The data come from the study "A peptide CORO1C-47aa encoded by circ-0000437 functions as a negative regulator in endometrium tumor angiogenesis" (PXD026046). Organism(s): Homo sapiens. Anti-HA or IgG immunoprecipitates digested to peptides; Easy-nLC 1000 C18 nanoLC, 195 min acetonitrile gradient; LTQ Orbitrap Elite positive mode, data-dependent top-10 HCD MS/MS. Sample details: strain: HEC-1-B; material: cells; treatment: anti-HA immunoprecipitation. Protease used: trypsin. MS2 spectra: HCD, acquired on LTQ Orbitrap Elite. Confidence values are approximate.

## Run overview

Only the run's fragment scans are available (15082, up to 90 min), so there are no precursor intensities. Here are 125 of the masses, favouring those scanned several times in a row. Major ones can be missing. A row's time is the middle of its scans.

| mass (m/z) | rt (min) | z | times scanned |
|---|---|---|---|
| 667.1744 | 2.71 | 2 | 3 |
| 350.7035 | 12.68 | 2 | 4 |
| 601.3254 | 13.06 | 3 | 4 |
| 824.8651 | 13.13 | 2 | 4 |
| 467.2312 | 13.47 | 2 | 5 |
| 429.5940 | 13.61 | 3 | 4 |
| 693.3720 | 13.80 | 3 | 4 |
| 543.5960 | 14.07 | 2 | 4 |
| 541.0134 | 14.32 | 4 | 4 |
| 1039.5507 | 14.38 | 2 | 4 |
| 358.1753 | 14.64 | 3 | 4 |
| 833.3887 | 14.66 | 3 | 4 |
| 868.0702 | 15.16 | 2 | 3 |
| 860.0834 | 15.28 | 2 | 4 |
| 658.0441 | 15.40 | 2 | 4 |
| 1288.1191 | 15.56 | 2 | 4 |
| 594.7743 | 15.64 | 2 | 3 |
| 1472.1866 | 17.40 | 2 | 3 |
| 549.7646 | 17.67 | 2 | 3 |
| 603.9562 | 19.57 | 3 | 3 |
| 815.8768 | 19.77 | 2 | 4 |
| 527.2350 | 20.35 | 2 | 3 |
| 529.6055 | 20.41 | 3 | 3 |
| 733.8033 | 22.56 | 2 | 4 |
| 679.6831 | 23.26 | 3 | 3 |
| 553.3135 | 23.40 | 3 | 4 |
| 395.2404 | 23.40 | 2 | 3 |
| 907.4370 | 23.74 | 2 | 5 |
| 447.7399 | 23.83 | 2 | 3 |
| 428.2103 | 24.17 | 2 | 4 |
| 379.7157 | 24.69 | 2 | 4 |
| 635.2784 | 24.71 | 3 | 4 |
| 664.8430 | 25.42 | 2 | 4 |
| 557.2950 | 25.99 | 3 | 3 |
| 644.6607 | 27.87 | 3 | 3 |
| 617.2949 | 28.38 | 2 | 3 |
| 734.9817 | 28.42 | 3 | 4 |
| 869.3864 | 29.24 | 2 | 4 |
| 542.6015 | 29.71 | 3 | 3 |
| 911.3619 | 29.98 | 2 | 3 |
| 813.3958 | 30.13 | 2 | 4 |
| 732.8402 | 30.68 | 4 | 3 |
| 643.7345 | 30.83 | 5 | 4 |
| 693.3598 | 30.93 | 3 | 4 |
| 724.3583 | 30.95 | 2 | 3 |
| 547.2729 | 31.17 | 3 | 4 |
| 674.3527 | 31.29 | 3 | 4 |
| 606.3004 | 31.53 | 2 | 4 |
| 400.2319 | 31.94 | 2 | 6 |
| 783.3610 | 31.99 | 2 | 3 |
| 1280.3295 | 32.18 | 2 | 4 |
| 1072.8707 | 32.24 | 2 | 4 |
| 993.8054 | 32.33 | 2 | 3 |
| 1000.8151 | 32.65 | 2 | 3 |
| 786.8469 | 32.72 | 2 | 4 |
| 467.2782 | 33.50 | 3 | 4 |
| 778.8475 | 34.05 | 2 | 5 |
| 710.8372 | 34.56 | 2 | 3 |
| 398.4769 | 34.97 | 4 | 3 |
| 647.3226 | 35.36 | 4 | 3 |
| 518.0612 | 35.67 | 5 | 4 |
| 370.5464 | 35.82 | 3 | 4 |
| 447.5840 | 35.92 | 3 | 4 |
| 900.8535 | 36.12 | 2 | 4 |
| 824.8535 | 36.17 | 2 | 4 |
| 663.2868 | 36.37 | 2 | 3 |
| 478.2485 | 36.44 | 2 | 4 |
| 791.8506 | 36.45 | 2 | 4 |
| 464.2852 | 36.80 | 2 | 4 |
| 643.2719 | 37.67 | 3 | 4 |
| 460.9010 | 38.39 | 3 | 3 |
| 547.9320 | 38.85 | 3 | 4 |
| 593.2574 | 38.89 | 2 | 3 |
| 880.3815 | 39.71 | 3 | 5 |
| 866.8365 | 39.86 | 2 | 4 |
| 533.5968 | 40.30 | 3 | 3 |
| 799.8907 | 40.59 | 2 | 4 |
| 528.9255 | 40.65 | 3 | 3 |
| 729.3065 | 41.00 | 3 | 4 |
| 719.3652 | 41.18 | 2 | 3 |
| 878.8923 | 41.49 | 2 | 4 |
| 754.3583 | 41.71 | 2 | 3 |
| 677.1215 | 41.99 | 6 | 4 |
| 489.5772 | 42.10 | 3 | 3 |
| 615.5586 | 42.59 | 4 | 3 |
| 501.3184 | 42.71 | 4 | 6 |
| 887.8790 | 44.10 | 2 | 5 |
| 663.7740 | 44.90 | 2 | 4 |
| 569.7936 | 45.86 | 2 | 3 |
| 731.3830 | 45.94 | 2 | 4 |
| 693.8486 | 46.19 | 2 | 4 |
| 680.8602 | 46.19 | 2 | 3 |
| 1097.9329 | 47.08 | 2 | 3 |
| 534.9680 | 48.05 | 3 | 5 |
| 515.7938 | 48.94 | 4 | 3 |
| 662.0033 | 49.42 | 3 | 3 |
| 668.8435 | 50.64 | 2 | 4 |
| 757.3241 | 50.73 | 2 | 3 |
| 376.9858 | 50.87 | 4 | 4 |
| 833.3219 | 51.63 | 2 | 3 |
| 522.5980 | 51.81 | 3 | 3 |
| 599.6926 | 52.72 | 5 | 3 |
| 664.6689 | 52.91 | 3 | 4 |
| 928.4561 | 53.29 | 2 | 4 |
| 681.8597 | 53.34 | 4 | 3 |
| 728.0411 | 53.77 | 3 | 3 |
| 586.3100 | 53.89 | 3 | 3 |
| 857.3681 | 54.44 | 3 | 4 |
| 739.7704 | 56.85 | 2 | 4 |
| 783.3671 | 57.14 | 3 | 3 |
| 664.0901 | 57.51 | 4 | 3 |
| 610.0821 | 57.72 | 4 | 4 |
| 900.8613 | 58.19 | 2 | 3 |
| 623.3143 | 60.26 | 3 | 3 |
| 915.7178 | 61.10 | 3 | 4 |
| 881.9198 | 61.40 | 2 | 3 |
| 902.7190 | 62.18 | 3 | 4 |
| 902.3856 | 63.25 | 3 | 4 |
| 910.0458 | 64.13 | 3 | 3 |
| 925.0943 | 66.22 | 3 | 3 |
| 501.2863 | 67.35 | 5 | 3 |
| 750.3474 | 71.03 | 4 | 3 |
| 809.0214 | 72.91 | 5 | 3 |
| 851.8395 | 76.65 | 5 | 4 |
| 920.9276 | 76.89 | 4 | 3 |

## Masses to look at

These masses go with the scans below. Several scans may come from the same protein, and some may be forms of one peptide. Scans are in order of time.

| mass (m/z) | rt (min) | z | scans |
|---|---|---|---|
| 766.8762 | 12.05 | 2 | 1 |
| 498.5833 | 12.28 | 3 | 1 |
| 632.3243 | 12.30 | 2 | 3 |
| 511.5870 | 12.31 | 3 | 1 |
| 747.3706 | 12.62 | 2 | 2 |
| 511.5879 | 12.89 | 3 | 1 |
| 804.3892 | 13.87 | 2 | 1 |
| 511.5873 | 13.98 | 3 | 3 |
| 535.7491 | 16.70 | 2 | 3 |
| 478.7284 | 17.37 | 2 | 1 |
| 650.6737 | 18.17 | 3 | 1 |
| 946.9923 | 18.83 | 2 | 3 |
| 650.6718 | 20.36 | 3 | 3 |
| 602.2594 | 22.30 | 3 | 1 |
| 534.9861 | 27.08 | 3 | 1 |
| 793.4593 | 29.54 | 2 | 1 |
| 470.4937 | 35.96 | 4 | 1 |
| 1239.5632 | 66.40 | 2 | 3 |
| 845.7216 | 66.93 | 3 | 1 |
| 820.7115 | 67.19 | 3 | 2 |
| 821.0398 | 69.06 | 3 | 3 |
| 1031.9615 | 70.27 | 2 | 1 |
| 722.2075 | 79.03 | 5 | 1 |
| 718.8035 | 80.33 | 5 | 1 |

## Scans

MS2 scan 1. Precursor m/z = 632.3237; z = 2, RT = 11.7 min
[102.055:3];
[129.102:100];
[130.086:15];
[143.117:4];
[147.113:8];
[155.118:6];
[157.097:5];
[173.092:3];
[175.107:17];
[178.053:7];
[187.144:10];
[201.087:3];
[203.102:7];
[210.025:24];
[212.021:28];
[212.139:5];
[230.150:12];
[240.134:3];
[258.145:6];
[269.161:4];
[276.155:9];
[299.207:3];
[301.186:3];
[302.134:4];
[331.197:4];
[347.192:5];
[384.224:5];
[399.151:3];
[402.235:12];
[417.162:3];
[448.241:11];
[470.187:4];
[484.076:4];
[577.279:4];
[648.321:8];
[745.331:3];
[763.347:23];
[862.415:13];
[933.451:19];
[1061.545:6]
Identified fragments:
mz,ion
147.113,y1
276.155,y2
347.192,y3
448.241,y4
577.279,y5
648.321,y6
763.347,y7
862.415,y8
933.451,y9
1061.545,y10
203.102,b2
331.197,b3
402.235,b4
129.102,y1-H2O
130.086,y1-NH3
258.145,y2-H2O
745.331,y7-H2O
384.224,b4-H2O
175.107,a2
173.092,TA internal
201.087,AE internal
212.139,TK-H2O internal
230.150,TK internal
299.207,KAV internal
301.186,TKA internal
302.134,AET internal
417.162,DAET internal
102.055,immonium E
Possible peptides:
- TTKAVDAETAEK (99%)
Source protein: Immunoglobulin G-binding protein G (spg, P06654, Streptococcus sp.), a common contaminant

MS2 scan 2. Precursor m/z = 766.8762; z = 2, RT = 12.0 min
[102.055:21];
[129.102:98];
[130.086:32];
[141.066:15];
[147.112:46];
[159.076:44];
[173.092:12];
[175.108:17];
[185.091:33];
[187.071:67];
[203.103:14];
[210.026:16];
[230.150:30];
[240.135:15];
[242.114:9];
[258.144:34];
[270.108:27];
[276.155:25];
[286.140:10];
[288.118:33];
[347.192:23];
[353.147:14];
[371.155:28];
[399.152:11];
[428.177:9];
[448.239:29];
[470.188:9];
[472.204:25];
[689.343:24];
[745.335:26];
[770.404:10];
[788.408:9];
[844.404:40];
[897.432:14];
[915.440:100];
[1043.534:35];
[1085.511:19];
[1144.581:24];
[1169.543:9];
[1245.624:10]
Relative to scan 1, the neutral mass is about 269.11 Da heavier. The peaks in common include that scan's y1, y2, y3 and y4.
Identified fragments:
mz,ion
147.112,y1
276.155,y2
347.192,y3
448.239,y4
745.335,y7
844.404,y8
915.440,y9
1043.534,y10
1144.581,y11
1245.624,y12
187.071,b2
288.118,b3
689.343,b7
788.408,b8
1085.511,b11
129.102,y1-H2O
130.086,y1-NH3
258.144,y2-H2O
897.432,y9-H2O
270.108,b3-H2O
371.155,b4-H2O
472.204,b5-H2O
770.404,b8-H2O
159.076,a2
173.092,TA internal
175.108,TT-CO internal
185.091,TT-H2O internal
203.103,TT internal
230.150,TK internal
399.152,D[Dehydrated]AET internal
102.055,immonium E
Possible peptides:
- GETTTKAVD[Dehydrated]AETAEK (75%)
- GETTTKAVDAE[Dehydrated]TAEK (15%)
Too few site-determining ions to place the modification firmly.
Source protein: Immunoglobulin G-binding protein G (spg, P06654, Streptococcus sp.), a common contaminant

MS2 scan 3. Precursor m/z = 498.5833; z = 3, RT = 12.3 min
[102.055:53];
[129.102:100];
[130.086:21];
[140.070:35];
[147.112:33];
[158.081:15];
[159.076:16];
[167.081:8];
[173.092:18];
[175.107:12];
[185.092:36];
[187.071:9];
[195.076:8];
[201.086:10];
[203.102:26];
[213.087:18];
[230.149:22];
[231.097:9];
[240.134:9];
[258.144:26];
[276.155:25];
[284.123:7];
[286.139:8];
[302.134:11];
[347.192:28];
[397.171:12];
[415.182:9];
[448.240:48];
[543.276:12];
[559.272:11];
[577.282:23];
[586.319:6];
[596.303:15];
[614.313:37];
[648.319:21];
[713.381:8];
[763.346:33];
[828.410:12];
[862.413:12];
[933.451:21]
Against scan 1, this peptide measures about 230.10 Da heavier. Recurring here: that scan's y2, y3, y4, y5, y6, y7, y8 and y9.
Identified fragments:
mz,ion
147.112,y1
276.155,y2
347.192,y3
448.240,y4
577.282,y5
648.319,y6
763.346,y7
862.413,y8
933.451,y9
231.097,b2
129.102,y1-H2O
130.086,y1-NH3
258.144,y2-H2O
559.272,y5-H2O
213.087,b2-H2O
415.182,b4-H2O
543.276,b5-H2O
614.313,b6-H2O
713.381,b7-H2O
828.410,b8-H2O
102.055,a1
203.102,a2
159.076,DA-CO internal
173.092,TA internal
187.071,DA internal
201.086,AE internal
230.149,TK internal
284.123,AET-H2O internal
286.139,AVD internal
302.134,AET internal
Possible peptides:
- ETTTKAVDAETAEK (99%)
Source protein: Immunoglobulin G-binding protein G (spg, P06654, Streptococcus sp.), a common contaminant

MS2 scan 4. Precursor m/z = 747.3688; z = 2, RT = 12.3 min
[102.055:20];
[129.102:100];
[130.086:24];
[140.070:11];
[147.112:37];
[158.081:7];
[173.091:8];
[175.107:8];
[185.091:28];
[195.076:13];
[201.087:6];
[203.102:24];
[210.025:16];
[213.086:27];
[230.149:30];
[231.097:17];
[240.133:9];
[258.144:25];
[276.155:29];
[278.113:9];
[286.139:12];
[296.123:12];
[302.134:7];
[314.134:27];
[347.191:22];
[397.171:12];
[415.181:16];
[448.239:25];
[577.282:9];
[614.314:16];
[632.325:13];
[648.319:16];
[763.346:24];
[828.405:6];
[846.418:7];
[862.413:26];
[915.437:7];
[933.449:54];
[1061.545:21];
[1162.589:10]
The same neutral mass as scan 3, at another charge and at about the same time. The peaks in common include scan 3's y2, y3, y4, y5, y6, y7, y8 and y9.
Identified fragments:
mz,ion
147.112,y1
276.155,y2
347.191,y3
448.239,y4
577.282,y5
648.319,y6
763.346,y7
862.413,y8
933.449,y9
1061.545,y10
1162.589,y11
231.097,b2
632.325,b6
846.418,b8
129.102,y1-H2O
130.086,y1-NH3
258.144,y2-H2O
915.437,y9-H2O
213.086,b2-H2O
314.134,b3-H2O
415.181,b4-H2O
614.314,b6-H2O
828.405,b8-H2O
102.055,a1
203.102,a2
173.091,TA internal
201.087,AE internal
230.149,TK internal
286.139,AVD internal
302.134,AET internal
Possible peptides:
- ETTTKAVDAETAEK (99%)
Source protein: Immunoglobulin G-binding protein G (spg, P06654, Streptococcus sp.), a common contaminant

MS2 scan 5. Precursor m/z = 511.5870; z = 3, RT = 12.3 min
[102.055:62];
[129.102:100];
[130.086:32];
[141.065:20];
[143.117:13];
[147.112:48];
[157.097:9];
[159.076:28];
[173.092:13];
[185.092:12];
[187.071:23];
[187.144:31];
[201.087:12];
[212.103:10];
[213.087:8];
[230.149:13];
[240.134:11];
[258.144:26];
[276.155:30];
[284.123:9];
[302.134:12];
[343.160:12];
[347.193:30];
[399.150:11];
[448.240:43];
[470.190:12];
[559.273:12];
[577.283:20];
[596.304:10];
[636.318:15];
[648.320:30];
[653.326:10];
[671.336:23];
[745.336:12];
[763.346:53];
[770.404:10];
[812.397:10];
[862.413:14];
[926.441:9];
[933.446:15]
Identified fragments:
mz,ion
147.112,y1
276.155,y2
347.193,y3
448.240,y4
577.283,y5
648.320,y6
763.346,y7
862.413,y8
933.446,y9
187.071,b2
671.336,b7
770.404,b8
129.102,y1-H2O
130.086,y1-NH3
258.144,y2-H2O
559.273,y5-H2O
745.336,y7-H2O
653.326,b7-H2O
159.076,a2
157.097,TT[Dehydrated]-CO internal
173.092,TA internal
185.092,TT[Dehydrated] internal
201.087,AE internal
230.149,TK internal
284.123,AET-H2O internal
302.134,AET internal
102.055,immonium E
Possible peptides:
- GETT[Dehydrated]TKAVDAETAEK (30%)
- GET[Dehydrated]TTKAVDAETAEK (30%)
- GETTT[Dehydrated]KAVDAETAEK (30%)
- anything else (10%)
Too few site-determining ions to place the modification firmly.
Source protein: Immunoglobulin G-binding protein G (spg, P06654, Streptococcus sp.), a common contaminant

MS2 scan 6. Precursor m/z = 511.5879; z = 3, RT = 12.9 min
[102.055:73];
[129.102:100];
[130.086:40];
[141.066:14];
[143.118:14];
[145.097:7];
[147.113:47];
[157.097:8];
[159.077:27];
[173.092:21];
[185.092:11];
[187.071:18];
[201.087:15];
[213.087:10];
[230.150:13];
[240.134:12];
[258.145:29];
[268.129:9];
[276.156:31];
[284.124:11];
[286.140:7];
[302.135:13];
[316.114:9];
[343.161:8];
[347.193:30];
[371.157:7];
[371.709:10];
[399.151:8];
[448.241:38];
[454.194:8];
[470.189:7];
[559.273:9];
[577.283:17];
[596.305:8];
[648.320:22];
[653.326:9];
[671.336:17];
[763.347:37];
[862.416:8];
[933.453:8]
Identified fragments:
mz,ion
147.113,y1
276.156,y2
347.193,y3
448.241,y4
577.283,y5
648.320,y6
763.347,y7
862.416,y8
933.453,y9
187.071,b2
671.336,b7
129.102,y1-H2O
130.086,y1-NH3
258.145,y2-H2O
559.273,y5-H2O
371.157,b4-H2O
454.194,b5-H2O
653.326,b7-H2O
159.077,a2
145.097,TA-CO internal
157.097,TT[Dehydrated]-CO internal
173.092,TA internal
185.092,TT[Dehydrated] internal
201.087,AE internal
268.129,TTT[Dehydrated]-H2O internal
284.124,AET-H2O internal
286.140,TTT[Dehydrated] internal
302.135,AET internal
316.114,DAE internal
102.055,immonium E
Possible peptides:
- GETTT[Dehydrated]KAVDAETAEK (40%)
- GET[Dehydrated]TTKAVDAETAEK (25%)
- GETT[Dehydrated]TKAVDAETAEK (25%)
Too few site-determining ions to place the modification firmly.
Source protein: Immunoglobulin G-binding protein G (spg, P06654, Streptococcus sp.), a common contaminant

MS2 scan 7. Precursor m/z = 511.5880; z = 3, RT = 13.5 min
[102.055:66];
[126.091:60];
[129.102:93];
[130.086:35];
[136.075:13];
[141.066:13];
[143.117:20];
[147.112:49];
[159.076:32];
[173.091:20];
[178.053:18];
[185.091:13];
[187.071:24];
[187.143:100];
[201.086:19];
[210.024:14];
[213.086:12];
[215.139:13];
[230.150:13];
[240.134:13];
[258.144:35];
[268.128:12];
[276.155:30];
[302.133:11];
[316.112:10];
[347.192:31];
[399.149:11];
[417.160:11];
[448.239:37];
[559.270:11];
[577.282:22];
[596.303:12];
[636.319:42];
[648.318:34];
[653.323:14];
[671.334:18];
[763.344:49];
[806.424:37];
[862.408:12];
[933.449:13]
Identified fragments:
mz,ion
147.112,y1
276.155,y2
347.192,y3
448.239,y4
577.282,y5
648.318,y6
763.344,y7
862.408,y8
933.449,y9
187.071,b2
671.334,b7
129.102,y1-H2O
130.086,y1-NH3
258.144,y2-H2O
559.270,y5-H2O
653.323,b7-H2O
159.076,a2
173.091,TA internal
185.091,TT[Dehydrated] internal
201.086,AE internal
230.150,TK internal
302.133,AET internal
316.112,DAE internal
417.160,DAET internal
102.055,immonium E
Possible peptides:
- GETT[Dehydrated]TKAVDAETAEK (30%)
- GET[Dehydrated]TTKAVDAETAEK (30%)
- GETTT[Dehydrated]KAVDAETAEK (30%)
Too few site-determining ions to place the modification firmly.
Source protein: Immunoglobulin G-binding protein G (spg, P06654, Streptococcus sp.), a common contaminant

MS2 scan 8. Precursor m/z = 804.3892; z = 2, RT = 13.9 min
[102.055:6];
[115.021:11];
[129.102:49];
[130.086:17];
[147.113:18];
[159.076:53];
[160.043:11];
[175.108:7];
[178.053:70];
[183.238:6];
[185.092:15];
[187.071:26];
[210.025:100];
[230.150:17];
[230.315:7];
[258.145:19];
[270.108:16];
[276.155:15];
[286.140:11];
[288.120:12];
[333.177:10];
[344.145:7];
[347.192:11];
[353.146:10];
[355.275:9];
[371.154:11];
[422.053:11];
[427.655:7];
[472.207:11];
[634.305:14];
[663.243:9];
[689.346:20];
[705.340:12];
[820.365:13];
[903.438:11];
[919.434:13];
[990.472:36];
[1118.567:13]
Relative to scan 3, this peptide measures about 114.04 Da heavier. Shared peaks include scan 3's y1, y2 and y3.
Identified fragments:
mz,ion
147.113,y1
276.155,y2
347.192,y3
634.305,y5
705.340,y6
820.365,y7
919.434,y8
990.472,y9
1118.567,y10
187.071,b2
288.120,b3
689.346,b7
903.438,b9
129.102,y1-H2O
130.086,y1-NH3
258.145,y2-H2O
270.108,b3-H2O
371.154,b4-H2O
472.207,b5-H2O
159.076,a2
230.150,TK internal
286.140,AVD internal
102.055,immonium E
Possible peptides:
- GETTTKAVDAE[Carbamidomethyl]TAEK (70%)
- anything else (30%)
Source protein: Immunoglobulin G-binding protein G (spg, P06654, Streptococcus sp.), a common contaminant, if the peptide is right

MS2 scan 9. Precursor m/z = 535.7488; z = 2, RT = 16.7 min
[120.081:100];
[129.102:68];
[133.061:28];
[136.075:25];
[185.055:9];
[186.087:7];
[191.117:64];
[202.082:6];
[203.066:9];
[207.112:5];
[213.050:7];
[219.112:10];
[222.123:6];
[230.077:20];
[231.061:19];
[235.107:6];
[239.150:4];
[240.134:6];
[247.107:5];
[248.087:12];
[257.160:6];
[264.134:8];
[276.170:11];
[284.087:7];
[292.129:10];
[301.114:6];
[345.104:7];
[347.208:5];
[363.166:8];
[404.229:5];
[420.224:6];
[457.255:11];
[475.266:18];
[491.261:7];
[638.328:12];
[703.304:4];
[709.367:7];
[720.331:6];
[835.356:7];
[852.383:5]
Identified fragments:
mz,ion
133.061,y1
248.087,y2
852.383,y7
219.112,b2
347.208,b3
475.266,b4
638.328,b5
709.367,b6
230.077,y2-H2O
231.061,y2-NH3
345.104,y3-NH3
835.356,y7-NH3
457.255,b4-H2O
191.117,a2
186.087,AN internal
207.112,YA-CO internal
235.107,YA internal
257.160,KQ internal
264.134,QY-CO internal
276.170,FK internal
292.129,QY internal
301.114,AND internal
363.166,QYA internal
404.229,FKQ internal
420.224,KQY internal
491.261,KQYA internal
120.081,immonium F
136.075,immonium Y
Possible peptides:
- AFKQYANDN (99%)
Source protein: Immunoglobulin G-binding protein G (spg, P06654, Streptococcus sp.), a common contaminant

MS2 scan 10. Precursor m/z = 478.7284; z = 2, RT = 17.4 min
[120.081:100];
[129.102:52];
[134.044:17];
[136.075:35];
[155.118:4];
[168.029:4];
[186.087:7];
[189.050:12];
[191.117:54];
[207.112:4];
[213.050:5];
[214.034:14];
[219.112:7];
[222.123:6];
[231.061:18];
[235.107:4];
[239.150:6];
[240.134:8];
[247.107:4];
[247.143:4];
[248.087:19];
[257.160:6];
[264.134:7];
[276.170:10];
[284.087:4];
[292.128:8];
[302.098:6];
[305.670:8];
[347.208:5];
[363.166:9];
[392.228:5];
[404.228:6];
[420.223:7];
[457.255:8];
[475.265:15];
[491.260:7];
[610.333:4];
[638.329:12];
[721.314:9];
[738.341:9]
Compared with scan 9, this peptide measures about 114.04 Da lighter. Recurring here: that scan's b2, b3, b4 and b5. Shifted by that mass: that scan's y2 to 134.044 (y1 here), y7 to 738.341 (y6 here).
Identified fragments:
mz,ion
134.044,y1
248.087,y2
738.341,y6
219.112,b2
347.208,b3
475.265,b4
638.329,b5
231.061,y2-NH3
302.098,y3-NH3
721.314,y6-NH3
457.255,b4-H2O
191.117,a2
610.333,a5
186.087,AN internal
207.112,YA-CO internal
235.107,YA internal
257.160,KQ internal
264.134,QY-CO internal
276.170,FK internal
292.128,QY internal
363.166,QYA internal
404.228,FKQ internal
420.223,KQY internal
491.260,KQYA internal
120.081,immonium F
136.075,immonium Y
Possible peptides:
- AFKQYAND (99%)
Source protein: Immunoglobulin G-binding protein G (spg, P06654, Streptococcus sp.), a common contaminant

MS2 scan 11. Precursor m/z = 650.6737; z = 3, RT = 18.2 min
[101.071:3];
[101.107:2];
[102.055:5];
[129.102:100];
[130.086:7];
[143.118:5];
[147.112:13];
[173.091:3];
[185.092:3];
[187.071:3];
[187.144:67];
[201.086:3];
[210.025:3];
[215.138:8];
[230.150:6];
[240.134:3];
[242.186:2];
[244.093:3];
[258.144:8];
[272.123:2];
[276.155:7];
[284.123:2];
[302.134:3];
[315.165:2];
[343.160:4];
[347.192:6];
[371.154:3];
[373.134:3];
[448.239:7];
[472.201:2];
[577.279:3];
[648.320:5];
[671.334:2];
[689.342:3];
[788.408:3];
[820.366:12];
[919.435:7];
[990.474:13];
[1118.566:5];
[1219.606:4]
Relative to scan 3, the neutral mass is about 456.27 Da heavier. The peaks in common include scan 3's y1, y2, y3, y4, y5 and y6. Moved by the same mass: scan 3's y7 to 1219.606 (y11 here).
Identified fragments:
mz,ion
147.112,y1
276.155,y2
347.192,y3
448.239,y4
577.279,y5
648.320,y6
820.366,y7
919.435,y8
990.474,y9
1118.566,y10
1219.606,y11
215.138,b2
129.102,y1-H2O
130.086,y1-NH3
258.144,y2-H2O
187.144,a2
173.091,TA internal
187.071,GE internal
201.086,AE internal
230.150,TK internal
242.186,LK internal
244.093,D[Carbamidomethyl]A internal
272.123,VD[Carbamidomethyl] internal
284.123,AET-H2O internal
302.134,AET internal
315.165,KGE internal
343.160,AVD[Carbamidomethyl] internal
373.134,D[Carbamidomethyl]AE internal
472.201,VD[Carbamidomethyl]AE internal
101.107,immonium K
102.055,immonium E
Possible peptides:
- TLKGETTTKAVD[Carbamidomethyl]AETAEK (90%)
Source protein: Immunoglobulin G-binding protein G (spg, P06654, Streptococcus sp.), a common contaminant

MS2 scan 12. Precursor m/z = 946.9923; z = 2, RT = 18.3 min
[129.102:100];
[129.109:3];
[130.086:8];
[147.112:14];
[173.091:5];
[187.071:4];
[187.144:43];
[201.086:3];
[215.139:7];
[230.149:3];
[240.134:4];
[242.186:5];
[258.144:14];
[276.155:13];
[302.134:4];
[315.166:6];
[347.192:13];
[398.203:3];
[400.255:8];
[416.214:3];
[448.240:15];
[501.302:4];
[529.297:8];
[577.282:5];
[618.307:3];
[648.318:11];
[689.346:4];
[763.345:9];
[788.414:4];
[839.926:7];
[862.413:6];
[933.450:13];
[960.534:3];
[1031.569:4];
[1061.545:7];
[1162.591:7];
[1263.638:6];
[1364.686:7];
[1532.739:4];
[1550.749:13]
Relative to scan 11, the neutral mass is about 57.03 Da lighter. The peaks in common include scan 11's b2, y1, y2, y3, y4, y5 and y6. Shifted by that mass: that scan's y7 to 763.345, y8 to 862.413, y9 to 933.450, y10 to 1061.545, y11 to 1162.591.
Identified fragments:
mz,ion
147.112,y1
276.155,y2
347.192,y3
448.240,y4
577.282,y5
648.318,y6
763.345,y7
862.413,y8
933.450,y9
1061.545,y10
1162.591,y11
1263.638,y12
1364.686,y13
1550.749,y15
839.926,y16++
215.139,b2
400.255,b4
529.297,b5
960.534,b9
1031.569,b10
129.102,y1-H2O
130.086,y1-NH3
258.144,y2-H2O
1532.739,y15-H2O
187.144,a2
501.302,a5
173.091,TA internal
187.071,GE internal
201.086,AE internal
230.149,TK internal
242.186,LK internal
302.134,AET internal
315.166,KGE internal
416.214,KGET internal
Possible peptides:
- TLKGETTTKAVDAETAEK (99%)
Source protein: Immunoglobulin G-binding protein G (spg, P06654, Streptococcus sp.), a common contaminant

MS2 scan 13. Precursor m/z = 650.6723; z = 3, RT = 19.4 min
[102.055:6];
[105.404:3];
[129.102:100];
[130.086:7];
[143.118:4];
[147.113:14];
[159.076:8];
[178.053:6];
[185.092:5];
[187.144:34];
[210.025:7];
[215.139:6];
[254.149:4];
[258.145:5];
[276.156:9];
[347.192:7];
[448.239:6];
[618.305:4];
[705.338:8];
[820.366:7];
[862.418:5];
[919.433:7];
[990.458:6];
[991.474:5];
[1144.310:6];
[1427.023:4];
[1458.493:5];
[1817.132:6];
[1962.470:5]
Same precursor as scan 11. A modification may sit on another residue here, which would move the fragments between the two sites. The peaks in common include that scan's b2, y1, y2, y3, y4, y7, y8 and y9.
Identified fragments:
mz,ion
147.113,y1
276.156,y2
347.192,y3
448.239,y4
705.338,y6
820.366,y7
919.433,y8
990.458,y9
215.139,b2
129.102,y1-H2O
130.086,y1-NH3
258.145,y2-H2O
187.144,a2
102.055,immonium E
Possible peptides:
- TLKGETTTKAVDAE[Carbamidomethyl]TAEK (70%)
- anything else (30%)
Source protein: Immunoglobulin G-binding protein G (spg, P06654, Streptococcus sp.), a common contaminant, if the peptide is right

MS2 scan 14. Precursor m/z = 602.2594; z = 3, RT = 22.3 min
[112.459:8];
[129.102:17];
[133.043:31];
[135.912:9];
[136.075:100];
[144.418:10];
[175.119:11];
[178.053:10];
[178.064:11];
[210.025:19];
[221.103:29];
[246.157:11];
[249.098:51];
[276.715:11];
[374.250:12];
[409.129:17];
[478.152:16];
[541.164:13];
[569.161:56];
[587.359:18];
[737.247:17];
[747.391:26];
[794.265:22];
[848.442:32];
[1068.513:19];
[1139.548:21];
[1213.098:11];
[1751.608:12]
Identified fragments:
mz,ion
175.119,y1
246.157,y2
374.250,y3
587.359,y5
747.391,y6
848.442,y7
1068.513,y9
1139.548,y10
249.098,b2
409.129,b3
569.161,b4
737.247,b6
794.265,b7
221.103,a2
541.164,a4
133.043,immonium C(cam)
136.075,immonium Y
Possible peptides:
- [Gln->pyro-Glu]-QHC[Carbamidomethyl]C[Carbamidomethyl]PAGYTC[Carbamidomethyl]NVKAR (99%)
Source protein: Progranulin (GRN, P28799)

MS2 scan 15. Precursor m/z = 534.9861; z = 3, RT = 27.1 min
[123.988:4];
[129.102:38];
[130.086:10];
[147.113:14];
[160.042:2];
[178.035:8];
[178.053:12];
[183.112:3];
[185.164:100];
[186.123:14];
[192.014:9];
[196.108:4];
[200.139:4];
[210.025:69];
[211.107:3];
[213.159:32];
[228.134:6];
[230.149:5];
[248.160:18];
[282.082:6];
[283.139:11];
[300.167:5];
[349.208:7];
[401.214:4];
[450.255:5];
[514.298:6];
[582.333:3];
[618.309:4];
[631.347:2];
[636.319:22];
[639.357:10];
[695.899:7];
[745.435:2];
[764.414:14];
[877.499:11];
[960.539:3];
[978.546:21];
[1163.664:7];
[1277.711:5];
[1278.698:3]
Identified fragments:
mz,ion
147.113,y1
248.160,y2
349.208,y3
450.255,y4
636.319,y6
764.414,y7
877.499,y8
978.546,y9
1163.664,y11
582.333,y11++
1277.711,y12
639.357,y12++
695.899,y13++
745.435,y14++
213.159,b2
129.102,y1-H2O
130.086,y1-NH3
230.149,y2-H2O
618.309,y6-H2O
960.539,y9-H2O
185.164,a2
186.123,GK internal
200.139,IN-CO internal
228.134,IN internal
300.167,NGK internal
401.214,NGKT internal
Possible peptides:
- LVINGKTLKGETTTK (99%)
Source protein: Immunoglobulin G-binding protein G (spg, P06654, Streptococcus sp.), a common contaminant

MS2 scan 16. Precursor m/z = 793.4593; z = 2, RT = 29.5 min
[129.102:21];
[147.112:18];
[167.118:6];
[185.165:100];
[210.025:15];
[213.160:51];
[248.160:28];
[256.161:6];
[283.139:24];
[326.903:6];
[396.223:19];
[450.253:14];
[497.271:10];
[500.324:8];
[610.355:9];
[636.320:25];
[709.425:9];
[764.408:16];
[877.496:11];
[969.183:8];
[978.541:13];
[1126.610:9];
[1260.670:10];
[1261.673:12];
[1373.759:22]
Relative to scan 15, the neutral mass is about 17.03 Da lighter. Shared peaks include scan 15's b2, y1, y2, y4, y6, y7, y8 and y9. Moved by the same mass: scan 15's y12 to 1260.670.
Identified fragments:
mz,ion
147.112,y1
248.160,y2
450.253,y4
636.320,y6
764.408,y7
877.496,y8
978.541,y9
1260.670,y12
1373.759,y13
213.160,b2
709.425,b7
129.102,y1-H2O
610.355,b12-H2O++
185.165,a2
283.139,N[Ammonia-loss]GK internal
396.223,IN[Ammonia-loss]GK internal
1261.673,y12 isotope
Possible peptides:
- LVIN[Ammonia-loss]GKTLKGETTTK (70%)
- anything else (30%)
Source protein: Immunoglobulin G-binding protein G (spg, P06654, Streptococcus sp.), a common contaminant, if the peptide is right

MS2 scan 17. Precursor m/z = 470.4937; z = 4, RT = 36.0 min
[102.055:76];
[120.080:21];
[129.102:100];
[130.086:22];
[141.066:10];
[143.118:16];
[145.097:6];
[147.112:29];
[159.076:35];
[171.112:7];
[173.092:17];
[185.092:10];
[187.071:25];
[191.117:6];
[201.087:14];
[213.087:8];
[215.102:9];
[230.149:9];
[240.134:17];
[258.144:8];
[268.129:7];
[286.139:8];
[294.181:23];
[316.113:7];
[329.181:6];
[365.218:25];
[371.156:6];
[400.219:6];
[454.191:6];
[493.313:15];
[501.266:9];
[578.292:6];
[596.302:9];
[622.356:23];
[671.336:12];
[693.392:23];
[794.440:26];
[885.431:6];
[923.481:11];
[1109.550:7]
Identified fragments:
mz,ion
147.112,y1
294.181,y2
365.218,y3
493.313,y4
622.356,y5
693.392,y6
794.440,y7
923.481,y8
1109.550,y10
187.071,b2
671.336,b7
885.431,b9
129.102,y1-H2O
130.086,y1-NH3
596.302,y11-NH3++
371.156,b4-H2O
454.191,b5-H2O
159.076,a2
143.118,AV-CO internal
145.097,TA-CO internal
171.112,AV internal
173.092,TA internal
185.092,TT[Dehydrated] internal
201.087,AE internal
215.102,VD internal
230.149,EK-CO internal
240.134,EK-H2O internal
258.144,EK internal
268.129,TTT[Dehydrated]-H2O internal
286.139,TTT[Dehydrated] internal
316.113,DAE internal
329.181,AEK internal
400.219,AEKA internal
102.055,immonium E
120.080,immonium F
Possible peptides:
- GETTT[Dehydrated]KAVDAETAEKAFK (30%)
- GETT[Dehydrated]TKAVDAETAEKAFK (25%)
- GET[Dehydrated]TTKAVDAETAEKAFK (25%)
- anything else (20%)
Too few site-determining ions to place the modification firmly.
Source protein: Immunoglobulin G-binding protein G (spg, P06654, Streptococcus sp.), a common contaminant

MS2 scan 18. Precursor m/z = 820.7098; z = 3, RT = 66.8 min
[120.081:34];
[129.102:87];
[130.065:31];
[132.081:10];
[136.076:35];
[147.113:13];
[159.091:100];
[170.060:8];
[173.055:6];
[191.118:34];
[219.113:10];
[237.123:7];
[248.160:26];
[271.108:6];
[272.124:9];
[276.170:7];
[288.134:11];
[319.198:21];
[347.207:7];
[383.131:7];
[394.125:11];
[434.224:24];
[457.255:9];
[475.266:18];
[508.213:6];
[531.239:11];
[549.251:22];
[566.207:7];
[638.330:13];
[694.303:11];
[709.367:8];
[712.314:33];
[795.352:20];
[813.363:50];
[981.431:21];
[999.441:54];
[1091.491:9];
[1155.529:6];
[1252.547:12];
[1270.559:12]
Relative to scan 9, this peptide measures about 1389.62 Da heavier. The peaks in common include that scan's b2, b3, b4, b5 and b6.
Identified fragments:
mz,ion
147.113,y1
248.160,y2
319.198,y3
434.224,y4
549.251,y5
712.314,y6
813.363,y7
999.441,y8
1155.529,y10
1270.559,y11
219.113,b2
347.207,b3
475.266,b4
638.330,b5
709.367,b6
1091.491,b10
129.102,y1-H2O
531.239,y5-H2O
694.303,y6-H2O
795.352,y7-H2O
981.431,y8-H2O
1252.547,y11-H2O
457.255,b4-H2O
191.118,a2
173.055,DG internal
272.124,GVD internal
276.170,FK internal
288.134,WT internal
383.131,ND[Dehydrated]NG internal
394.125,YDD internal
120.081,immonium F
136.076,immonium Y
159.091,immonium W
Possible peptides:
- AFKQYAND[Dehydrated]NGVDGVWTYDDATK (85%)
- anything else (15%)
Source protein: Immunoglobulin G-binding protein G (spg, P06654, Streptococcus sp.), a common contaminant

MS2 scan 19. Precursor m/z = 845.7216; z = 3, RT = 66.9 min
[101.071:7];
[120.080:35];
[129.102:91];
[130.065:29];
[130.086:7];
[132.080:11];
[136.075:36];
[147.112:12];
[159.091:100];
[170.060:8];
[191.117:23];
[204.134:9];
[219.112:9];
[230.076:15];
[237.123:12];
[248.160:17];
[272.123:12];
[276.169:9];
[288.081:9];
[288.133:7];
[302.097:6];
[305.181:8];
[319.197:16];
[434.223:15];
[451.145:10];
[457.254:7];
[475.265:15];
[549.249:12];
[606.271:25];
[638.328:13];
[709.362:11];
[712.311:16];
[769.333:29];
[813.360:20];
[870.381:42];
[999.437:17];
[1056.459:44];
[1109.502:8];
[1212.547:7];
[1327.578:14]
Against scan 18, the neutral mass is about 75.04 Da heavier. The peaks in common include that scan's b2, b4, b5, b6, y1, y2, y3 and y4.
Identified fragments:
mz,ion
147.112,y1
248.160,y2
319.197,y3
434.223,y4
606.271,y5
769.333,y6
870.381,y7
1056.459,y8
1212.547,y10
1327.578,y11
219.112,b2
475.265,b4
638.328,b5
709.362,b6
1109.502,b10
129.102,y1-H2O
130.086,y1-NH3
457.254,b4-H2O
191.117,a2
230.076,ND internal
272.123,GVD internal
276.169,FK internal
288.081,D[Carbamidomethyl]D internal
288.133,WT internal
451.145,YD[Carbamidomethyl]D internal
101.071,immonium Q
120.080,immonium F
136.075,immonium Y
159.091,immonium W
Possible peptides:
- AFKQYANDNGVDGVWTYD[Carbamidomethyl]DATK (70%)
- anything else (30%)
Source protein: Immunoglobulin G-binding protein G (spg, P06654, Streptococcus sp.), a common contaminant, if the peptide is right

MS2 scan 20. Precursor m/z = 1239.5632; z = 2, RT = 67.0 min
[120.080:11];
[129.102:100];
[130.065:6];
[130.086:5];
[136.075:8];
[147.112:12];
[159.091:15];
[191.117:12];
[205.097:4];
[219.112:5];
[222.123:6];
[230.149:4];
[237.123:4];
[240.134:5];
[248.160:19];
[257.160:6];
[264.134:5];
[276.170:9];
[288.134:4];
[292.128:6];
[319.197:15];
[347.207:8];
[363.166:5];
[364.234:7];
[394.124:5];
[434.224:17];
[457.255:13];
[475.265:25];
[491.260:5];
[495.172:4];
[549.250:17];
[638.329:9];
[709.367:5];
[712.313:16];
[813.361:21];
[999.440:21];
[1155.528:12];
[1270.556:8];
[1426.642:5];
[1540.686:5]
Compared with scan 18, the neutral mass is about 18.00 Da heavier. The peaks in common include scan 18's y3, y4, y5, y6, y7, y8, y10 and y11.
Identified fragments:
mz,ion
147.112,y1
248.160,y2
319.197,y3
434.224,y4
549.250,y5
712.313,y6
813.361,y7
999.440,y8
1155.528,y10
1270.556,y11
1426.642,y13
1540.686,y14
219.112,b2
347.207,b3
475.265,b4
638.329,b5
709.367,b6
129.102,y1-H2O
130.086,y1-NH3
230.149,y2-H2O
457.255,b4-H2O
191.117,a2
257.160,KQ internal
264.134,QY-CO internal
276.170,FK internal
288.134,WT internal
292.128,QY internal
363.166,QYA internal
394.124,YDD internal
491.260,KQYA internal
495.172,TYDD internal
120.080,immonium F
136.075,immonium Y
159.091,immonium W
Possible peptides:
- AFKQYANDNGVDGVWTYDDATK (99%)
Source protein: Immunoglobulin G-binding protein G (spg, P06654, Streptococcus sp.), a common contaminant

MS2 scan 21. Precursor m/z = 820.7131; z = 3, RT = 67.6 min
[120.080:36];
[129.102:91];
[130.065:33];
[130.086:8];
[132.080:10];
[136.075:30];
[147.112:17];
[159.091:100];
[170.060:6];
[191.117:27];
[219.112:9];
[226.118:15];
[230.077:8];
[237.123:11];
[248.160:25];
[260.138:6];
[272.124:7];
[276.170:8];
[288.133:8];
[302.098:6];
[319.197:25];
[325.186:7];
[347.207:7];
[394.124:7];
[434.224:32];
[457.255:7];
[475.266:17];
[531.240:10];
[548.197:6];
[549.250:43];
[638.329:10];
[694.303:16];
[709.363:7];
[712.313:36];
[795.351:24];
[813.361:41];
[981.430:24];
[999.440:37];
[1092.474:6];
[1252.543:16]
Same precursor as scan 18. A modification may sit on another residue here, which would move the fragments between the two sites. Shared peaks include that scan's y1, y2, y3, y4, y5, y6, y7 and y8.
Identified fragments:
mz,ion
147.112,y1
248.160,y2
319.197,y3
434.224,y4
549.250,y5
712.313,y6
813.361,y7
999.440,y8
1252.543,y11
219.112,b2
347.207,b3
475.266,b4
638.329,b5
709.363,b6
129.102,y1-H2O
130.086,y1-NH3
531.240,y5-H2O
694.303,y6-H2O
795.351,y7-H2O
981.430,y8-H2O
457.255,b4-H2O
1092.474,b10-NH3
191.117,a2
230.077,ND internal
260.138,WT-CO internal
276.170,FK internal
288.133,WT internal
302.098,DDA internal
394.124,YDD internal
120.080,immonium F
136.075,immonium Y
159.091,immonium W
Possible peptides:
- AFKQYANDNGVD[Dehydrated]GVWTYDDATK (85%)
- anything else (15%)
Source protein: Immunoglobulin G-binding protein G (spg, P06654, Streptococcus sp.), a common contaminant

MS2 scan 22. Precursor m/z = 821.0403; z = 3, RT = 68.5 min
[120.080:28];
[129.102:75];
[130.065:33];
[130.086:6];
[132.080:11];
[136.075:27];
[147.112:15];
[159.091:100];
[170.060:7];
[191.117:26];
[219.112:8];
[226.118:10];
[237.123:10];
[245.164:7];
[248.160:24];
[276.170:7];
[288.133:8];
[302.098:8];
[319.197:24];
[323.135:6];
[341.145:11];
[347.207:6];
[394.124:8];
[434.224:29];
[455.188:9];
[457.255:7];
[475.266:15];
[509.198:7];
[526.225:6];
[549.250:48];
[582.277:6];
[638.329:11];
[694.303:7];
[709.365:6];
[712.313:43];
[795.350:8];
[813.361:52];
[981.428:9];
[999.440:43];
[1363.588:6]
Identified fragments:
mz,ion
147.112,y1
248.160,y2
319.197,y3
434.224,y4
549.250,y5
712.313,y6
813.361,y7
999.440,y8
219.112,b2
347.207,b3
475.266,b4
638.329,b5
709.365,b6
1363.588,b13
129.102,y1-H2O
130.086,y1-NH3
694.303,y6-H2O
795.350,y7-H2O
981.428,y8-H2O
457.255,b4-H2O
191.117,a2
276.170,FK internal
288.133,WT internal
302.098,DDA internal
394.124,YDD internal
120.080,immonium F
136.075,immonium Y
159.091,immonium W
Possible peptides:
- AFKQYANDN[Ammonia-loss]GVDGVWTYDDATK (35%)
- AFKQYAN[Ammonia-loss]DNGVDGVWTYDDATK (35%)
- anything else (30%)
Too few site-determining ions to place the modification firmly.
Source protein: Immunoglobulin G-binding protein G (spg, P06654, Streptococcus sp.), a common contaminant, if the peptide is right

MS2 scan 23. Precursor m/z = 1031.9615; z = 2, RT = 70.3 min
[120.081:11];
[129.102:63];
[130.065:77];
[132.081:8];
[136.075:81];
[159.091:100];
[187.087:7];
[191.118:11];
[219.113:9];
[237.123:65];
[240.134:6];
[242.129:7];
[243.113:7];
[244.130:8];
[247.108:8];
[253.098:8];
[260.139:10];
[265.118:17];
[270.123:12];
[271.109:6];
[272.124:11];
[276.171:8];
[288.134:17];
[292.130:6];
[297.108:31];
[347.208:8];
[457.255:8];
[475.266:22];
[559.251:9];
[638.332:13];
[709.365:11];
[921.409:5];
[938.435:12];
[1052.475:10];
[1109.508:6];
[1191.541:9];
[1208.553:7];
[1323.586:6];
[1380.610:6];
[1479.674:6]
Compared with scan 20, this peptide measures about 415.20 Da lighter. The peaks in common include scan 20's b2, b3, b4, b5 and b6. Shifted by that mass: scan 20's y6 to 297.108 (y2 here).
Identified fragments:
mz,ion
297.108,y2
219.113,b2
347.208,b3
475.266,b4
638.332,b5
709.365,b6
938.435,b8
1052.475,b9
1109.508,b10
1208.553,b11
1323.586,b12
1380.610,b13
1479.674,b14
457.255,b4-H2O
921.409,b8-NH3
1191.541,b11-NH3
191.118,a2
237.123,TY-CO internal
247.108,TY-H2O internal
260.139,WT-CO internal
265.118,TY internal
270.123,WT-H2O internal
272.124,GVD internal
276.171,FK internal
288.134,WT internal
292.130,QY internal
120.081,immonium F
136.075,immonium Y
159.091,immonium W
Possible peptides:
- AFKQYANDNGVDGVWTYD (99%)
Source protein: Immunoglobulin G-binding protein G (spg, P06654, Streptococcus sp.), a common contaminant

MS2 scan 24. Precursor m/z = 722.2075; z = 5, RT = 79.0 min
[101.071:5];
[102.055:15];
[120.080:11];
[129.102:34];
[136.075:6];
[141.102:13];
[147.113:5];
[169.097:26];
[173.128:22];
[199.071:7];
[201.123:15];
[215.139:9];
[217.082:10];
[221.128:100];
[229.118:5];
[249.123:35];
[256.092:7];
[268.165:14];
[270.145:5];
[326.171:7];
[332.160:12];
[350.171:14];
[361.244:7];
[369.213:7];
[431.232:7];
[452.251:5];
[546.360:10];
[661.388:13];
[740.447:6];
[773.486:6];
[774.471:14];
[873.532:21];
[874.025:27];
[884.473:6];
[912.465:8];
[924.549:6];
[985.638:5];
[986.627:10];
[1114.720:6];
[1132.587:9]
Identified fragments:
mz,ion
147.113,y1
361.244,y3
546.360,y5
773.486,y7
985.638,y9
873.532,y16++
249.123,b2
350.171,b3
1132.587,b10
129.102,y1-H2O
332.160,b3-H2O
431.232,b4-H2O
221.128,a2
141.102,PA-CO internal
169.097,PA internal
173.128,TV-CO internal
199.071,SE-H2O internal
201.123,TV internal
215.139,LT internal
217.082,SE internal
229.118,EV internal
268.165,PAV internal
270.145,TPA internal
326.171,PEV internal
369.213,TPAV internal
102.055,immonium E
120.080,immonium F
136.075,immonium Y
Possible peptides:
- TFTVTEKPEVIDASELTPAVTTYKLVINGKTLK (90%)
Source protein: Immunoglobulin G-binding protein G (spg, P06654, Streptococcus sp.), a common contaminant

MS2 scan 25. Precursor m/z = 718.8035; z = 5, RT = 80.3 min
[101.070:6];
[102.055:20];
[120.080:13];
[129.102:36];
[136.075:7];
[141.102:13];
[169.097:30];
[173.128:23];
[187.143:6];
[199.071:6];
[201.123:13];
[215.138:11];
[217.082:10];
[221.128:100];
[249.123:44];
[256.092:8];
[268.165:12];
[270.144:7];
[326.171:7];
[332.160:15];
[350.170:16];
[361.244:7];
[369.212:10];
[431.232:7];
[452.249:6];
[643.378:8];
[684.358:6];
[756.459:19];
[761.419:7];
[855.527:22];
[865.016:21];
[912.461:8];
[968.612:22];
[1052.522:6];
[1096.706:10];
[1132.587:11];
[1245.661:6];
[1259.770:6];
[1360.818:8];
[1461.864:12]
Identified fragments:
mz,ion
361.244,y3
643.378,y6
756.459,y7
855.527,y8
968.612,y9
1096.706,y10
1259.770,y11
1360.818,y12
1461.864,y13
865.016,y16++
249.123,b2
350.170,b3
1132.587,b10
1245.661,b11
129.102,y1-H2O
332.160,b3-H2O
431.232,b4-H2O
221.128,a2
141.102,PA-CO internal
169.097,PA internal
173.128,TV-CO internal
187.143,LT-CO internal
199.071,SE-H2O internal
201.123,TV internal
215.138,LT internal
217.082,SE internal
268.165,PAV internal
270.144,TPA internal
326.171,PEV internal
369.212,TPAV internal
102.055,immonium E
120.080,immonium F
136.075,immonium Y
Possible peptides:
- TFTVTEKPEVIDASELTPAVTTYKLVIN[Ammonia-loss]GKTLK (40%)
- anything else (60%)
Source protein: Immunoglobulin G-binding protein G (spg, P06654, Streptococcus sp.), a common contaminant, if the peptide is right

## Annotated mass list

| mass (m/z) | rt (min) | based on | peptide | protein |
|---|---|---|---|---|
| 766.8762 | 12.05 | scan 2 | GETTTKAVD[Dehydrated]AETAEK (site uncertain) | spg of Streptococcus sp., a contaminant |
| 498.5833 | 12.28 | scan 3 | ETTTKAVDAETAEK | spg of Streptococcus sp., a contaminant |
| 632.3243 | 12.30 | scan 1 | TTKAVDAETAEK | spg of Streptococcus sp., a contaminant |
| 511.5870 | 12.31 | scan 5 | GETT[Dehydrated]TKAVDAETAEK (site uncertain) | spg of Streptococcus sp., a contaminant |
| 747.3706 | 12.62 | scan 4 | ETTTKAVDAETAEK | spg of Streptococcus sp., a contaminant |
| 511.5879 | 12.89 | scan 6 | GETTT[Dehydrated]KAVDAETAEK (site uncertain) | spg of Streptococcus sp., a contaminant |
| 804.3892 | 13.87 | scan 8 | GETTTKAVDAE[Carbamidomethyl]TAEK (uncertain) | spg of Streptococcus sp., a contaminant, if the peptide is right |
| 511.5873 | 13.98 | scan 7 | GETT[Dehydrated]TKAVDAETAEK (site uncertain) | spg of Streptococcus sp., a contaminant |
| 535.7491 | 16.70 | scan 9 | AFKQYANDN | spg of Streptococcus sp., a contaminant |
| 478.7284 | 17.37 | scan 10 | AFKQYAND | spg of Streptococcus sp., a contaminant |
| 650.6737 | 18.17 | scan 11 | TLKGETTTKAVD[Carbamidomethyl]AETAEK | spg of Streptococcus sp., a contaminant |
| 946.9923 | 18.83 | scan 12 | TLKGETTTKAVDAETAEK | spg of Streptococcus sp., a contaminant |
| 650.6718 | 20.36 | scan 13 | TLKGETTTKAVDAE[Carbamidomethyl]TAEK (uncertain) | spg of Streptococcus sp., a contaminant, if the peptide is right |
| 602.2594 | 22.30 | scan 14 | [Gln->pyro-Glu]-QHC[Carbamidomethyl]C[Carbamidomethyl]PAGYTC[Carbamidomethyl]NVKAR | GRN |
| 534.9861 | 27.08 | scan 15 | LVINGKTLKGETTTK | spg of Streptococcus sp., a contaminant |
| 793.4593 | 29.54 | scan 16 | LVIN[Ammonia-loss]GKTLKGETTTK (uncertain) | spg of Streptococcus sp., a contaminant, if the peptide is right |
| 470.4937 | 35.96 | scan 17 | GETTT[Dehydrated]KAVDAETAEKAFK (site uncertain) | spg of Streptococcus sp., a contaminant |
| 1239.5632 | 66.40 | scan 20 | AFKQYANDNGVDGVWTYDDATK | spg of Streptococcus sp., a contaminant |
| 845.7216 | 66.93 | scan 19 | AFKQYANDNGVDGVWTYD[Carbamidomethyl]DATK (uncertain) | spg of Streptococcus sp., a contaminant, if the peptide is right |
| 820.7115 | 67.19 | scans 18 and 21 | AFKQYANDNGVD[Dehydrated]GVWTYDDATK | spg of Streptococcus sp., a contaminant |
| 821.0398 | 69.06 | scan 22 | AFKQYANDN[Ammonia-loss]GVDGVWTYDDATK (only a guess) | spg of Streptococcus sp., a contaminant, if the peptide is right |
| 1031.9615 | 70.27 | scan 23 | AFKQYANDNGVDGVWTYD | spg of Streptococcus sp., a contaminant |
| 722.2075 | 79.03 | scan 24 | TFTVTEKPEVIDASELTPAVTTYKLVINGKTLK | spg of Streptococcus sp., a contaminant |
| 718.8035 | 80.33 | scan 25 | TFTVTEKPEVIDASELTPAVTTYKLVIN[Ammonia-loss]GKTLK (only a guess) | spg of Streptococcus sp., a contaminant, if the peptide is right |

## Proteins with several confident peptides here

- Scans 1, 2, 3, 4, 5, 6, 7, 9, 10, 11, 12, 15, 17, 18, 20, 21, 23 and 24: 11 peptides of Immunoglobulin G-binding protein G (spg, P06654, Streptococcus sp.), a common contaminant. These scans cover residues 277-346 of its 448 residues. Scans 8, 13, 16, 19, 22 and 25 may belong here too.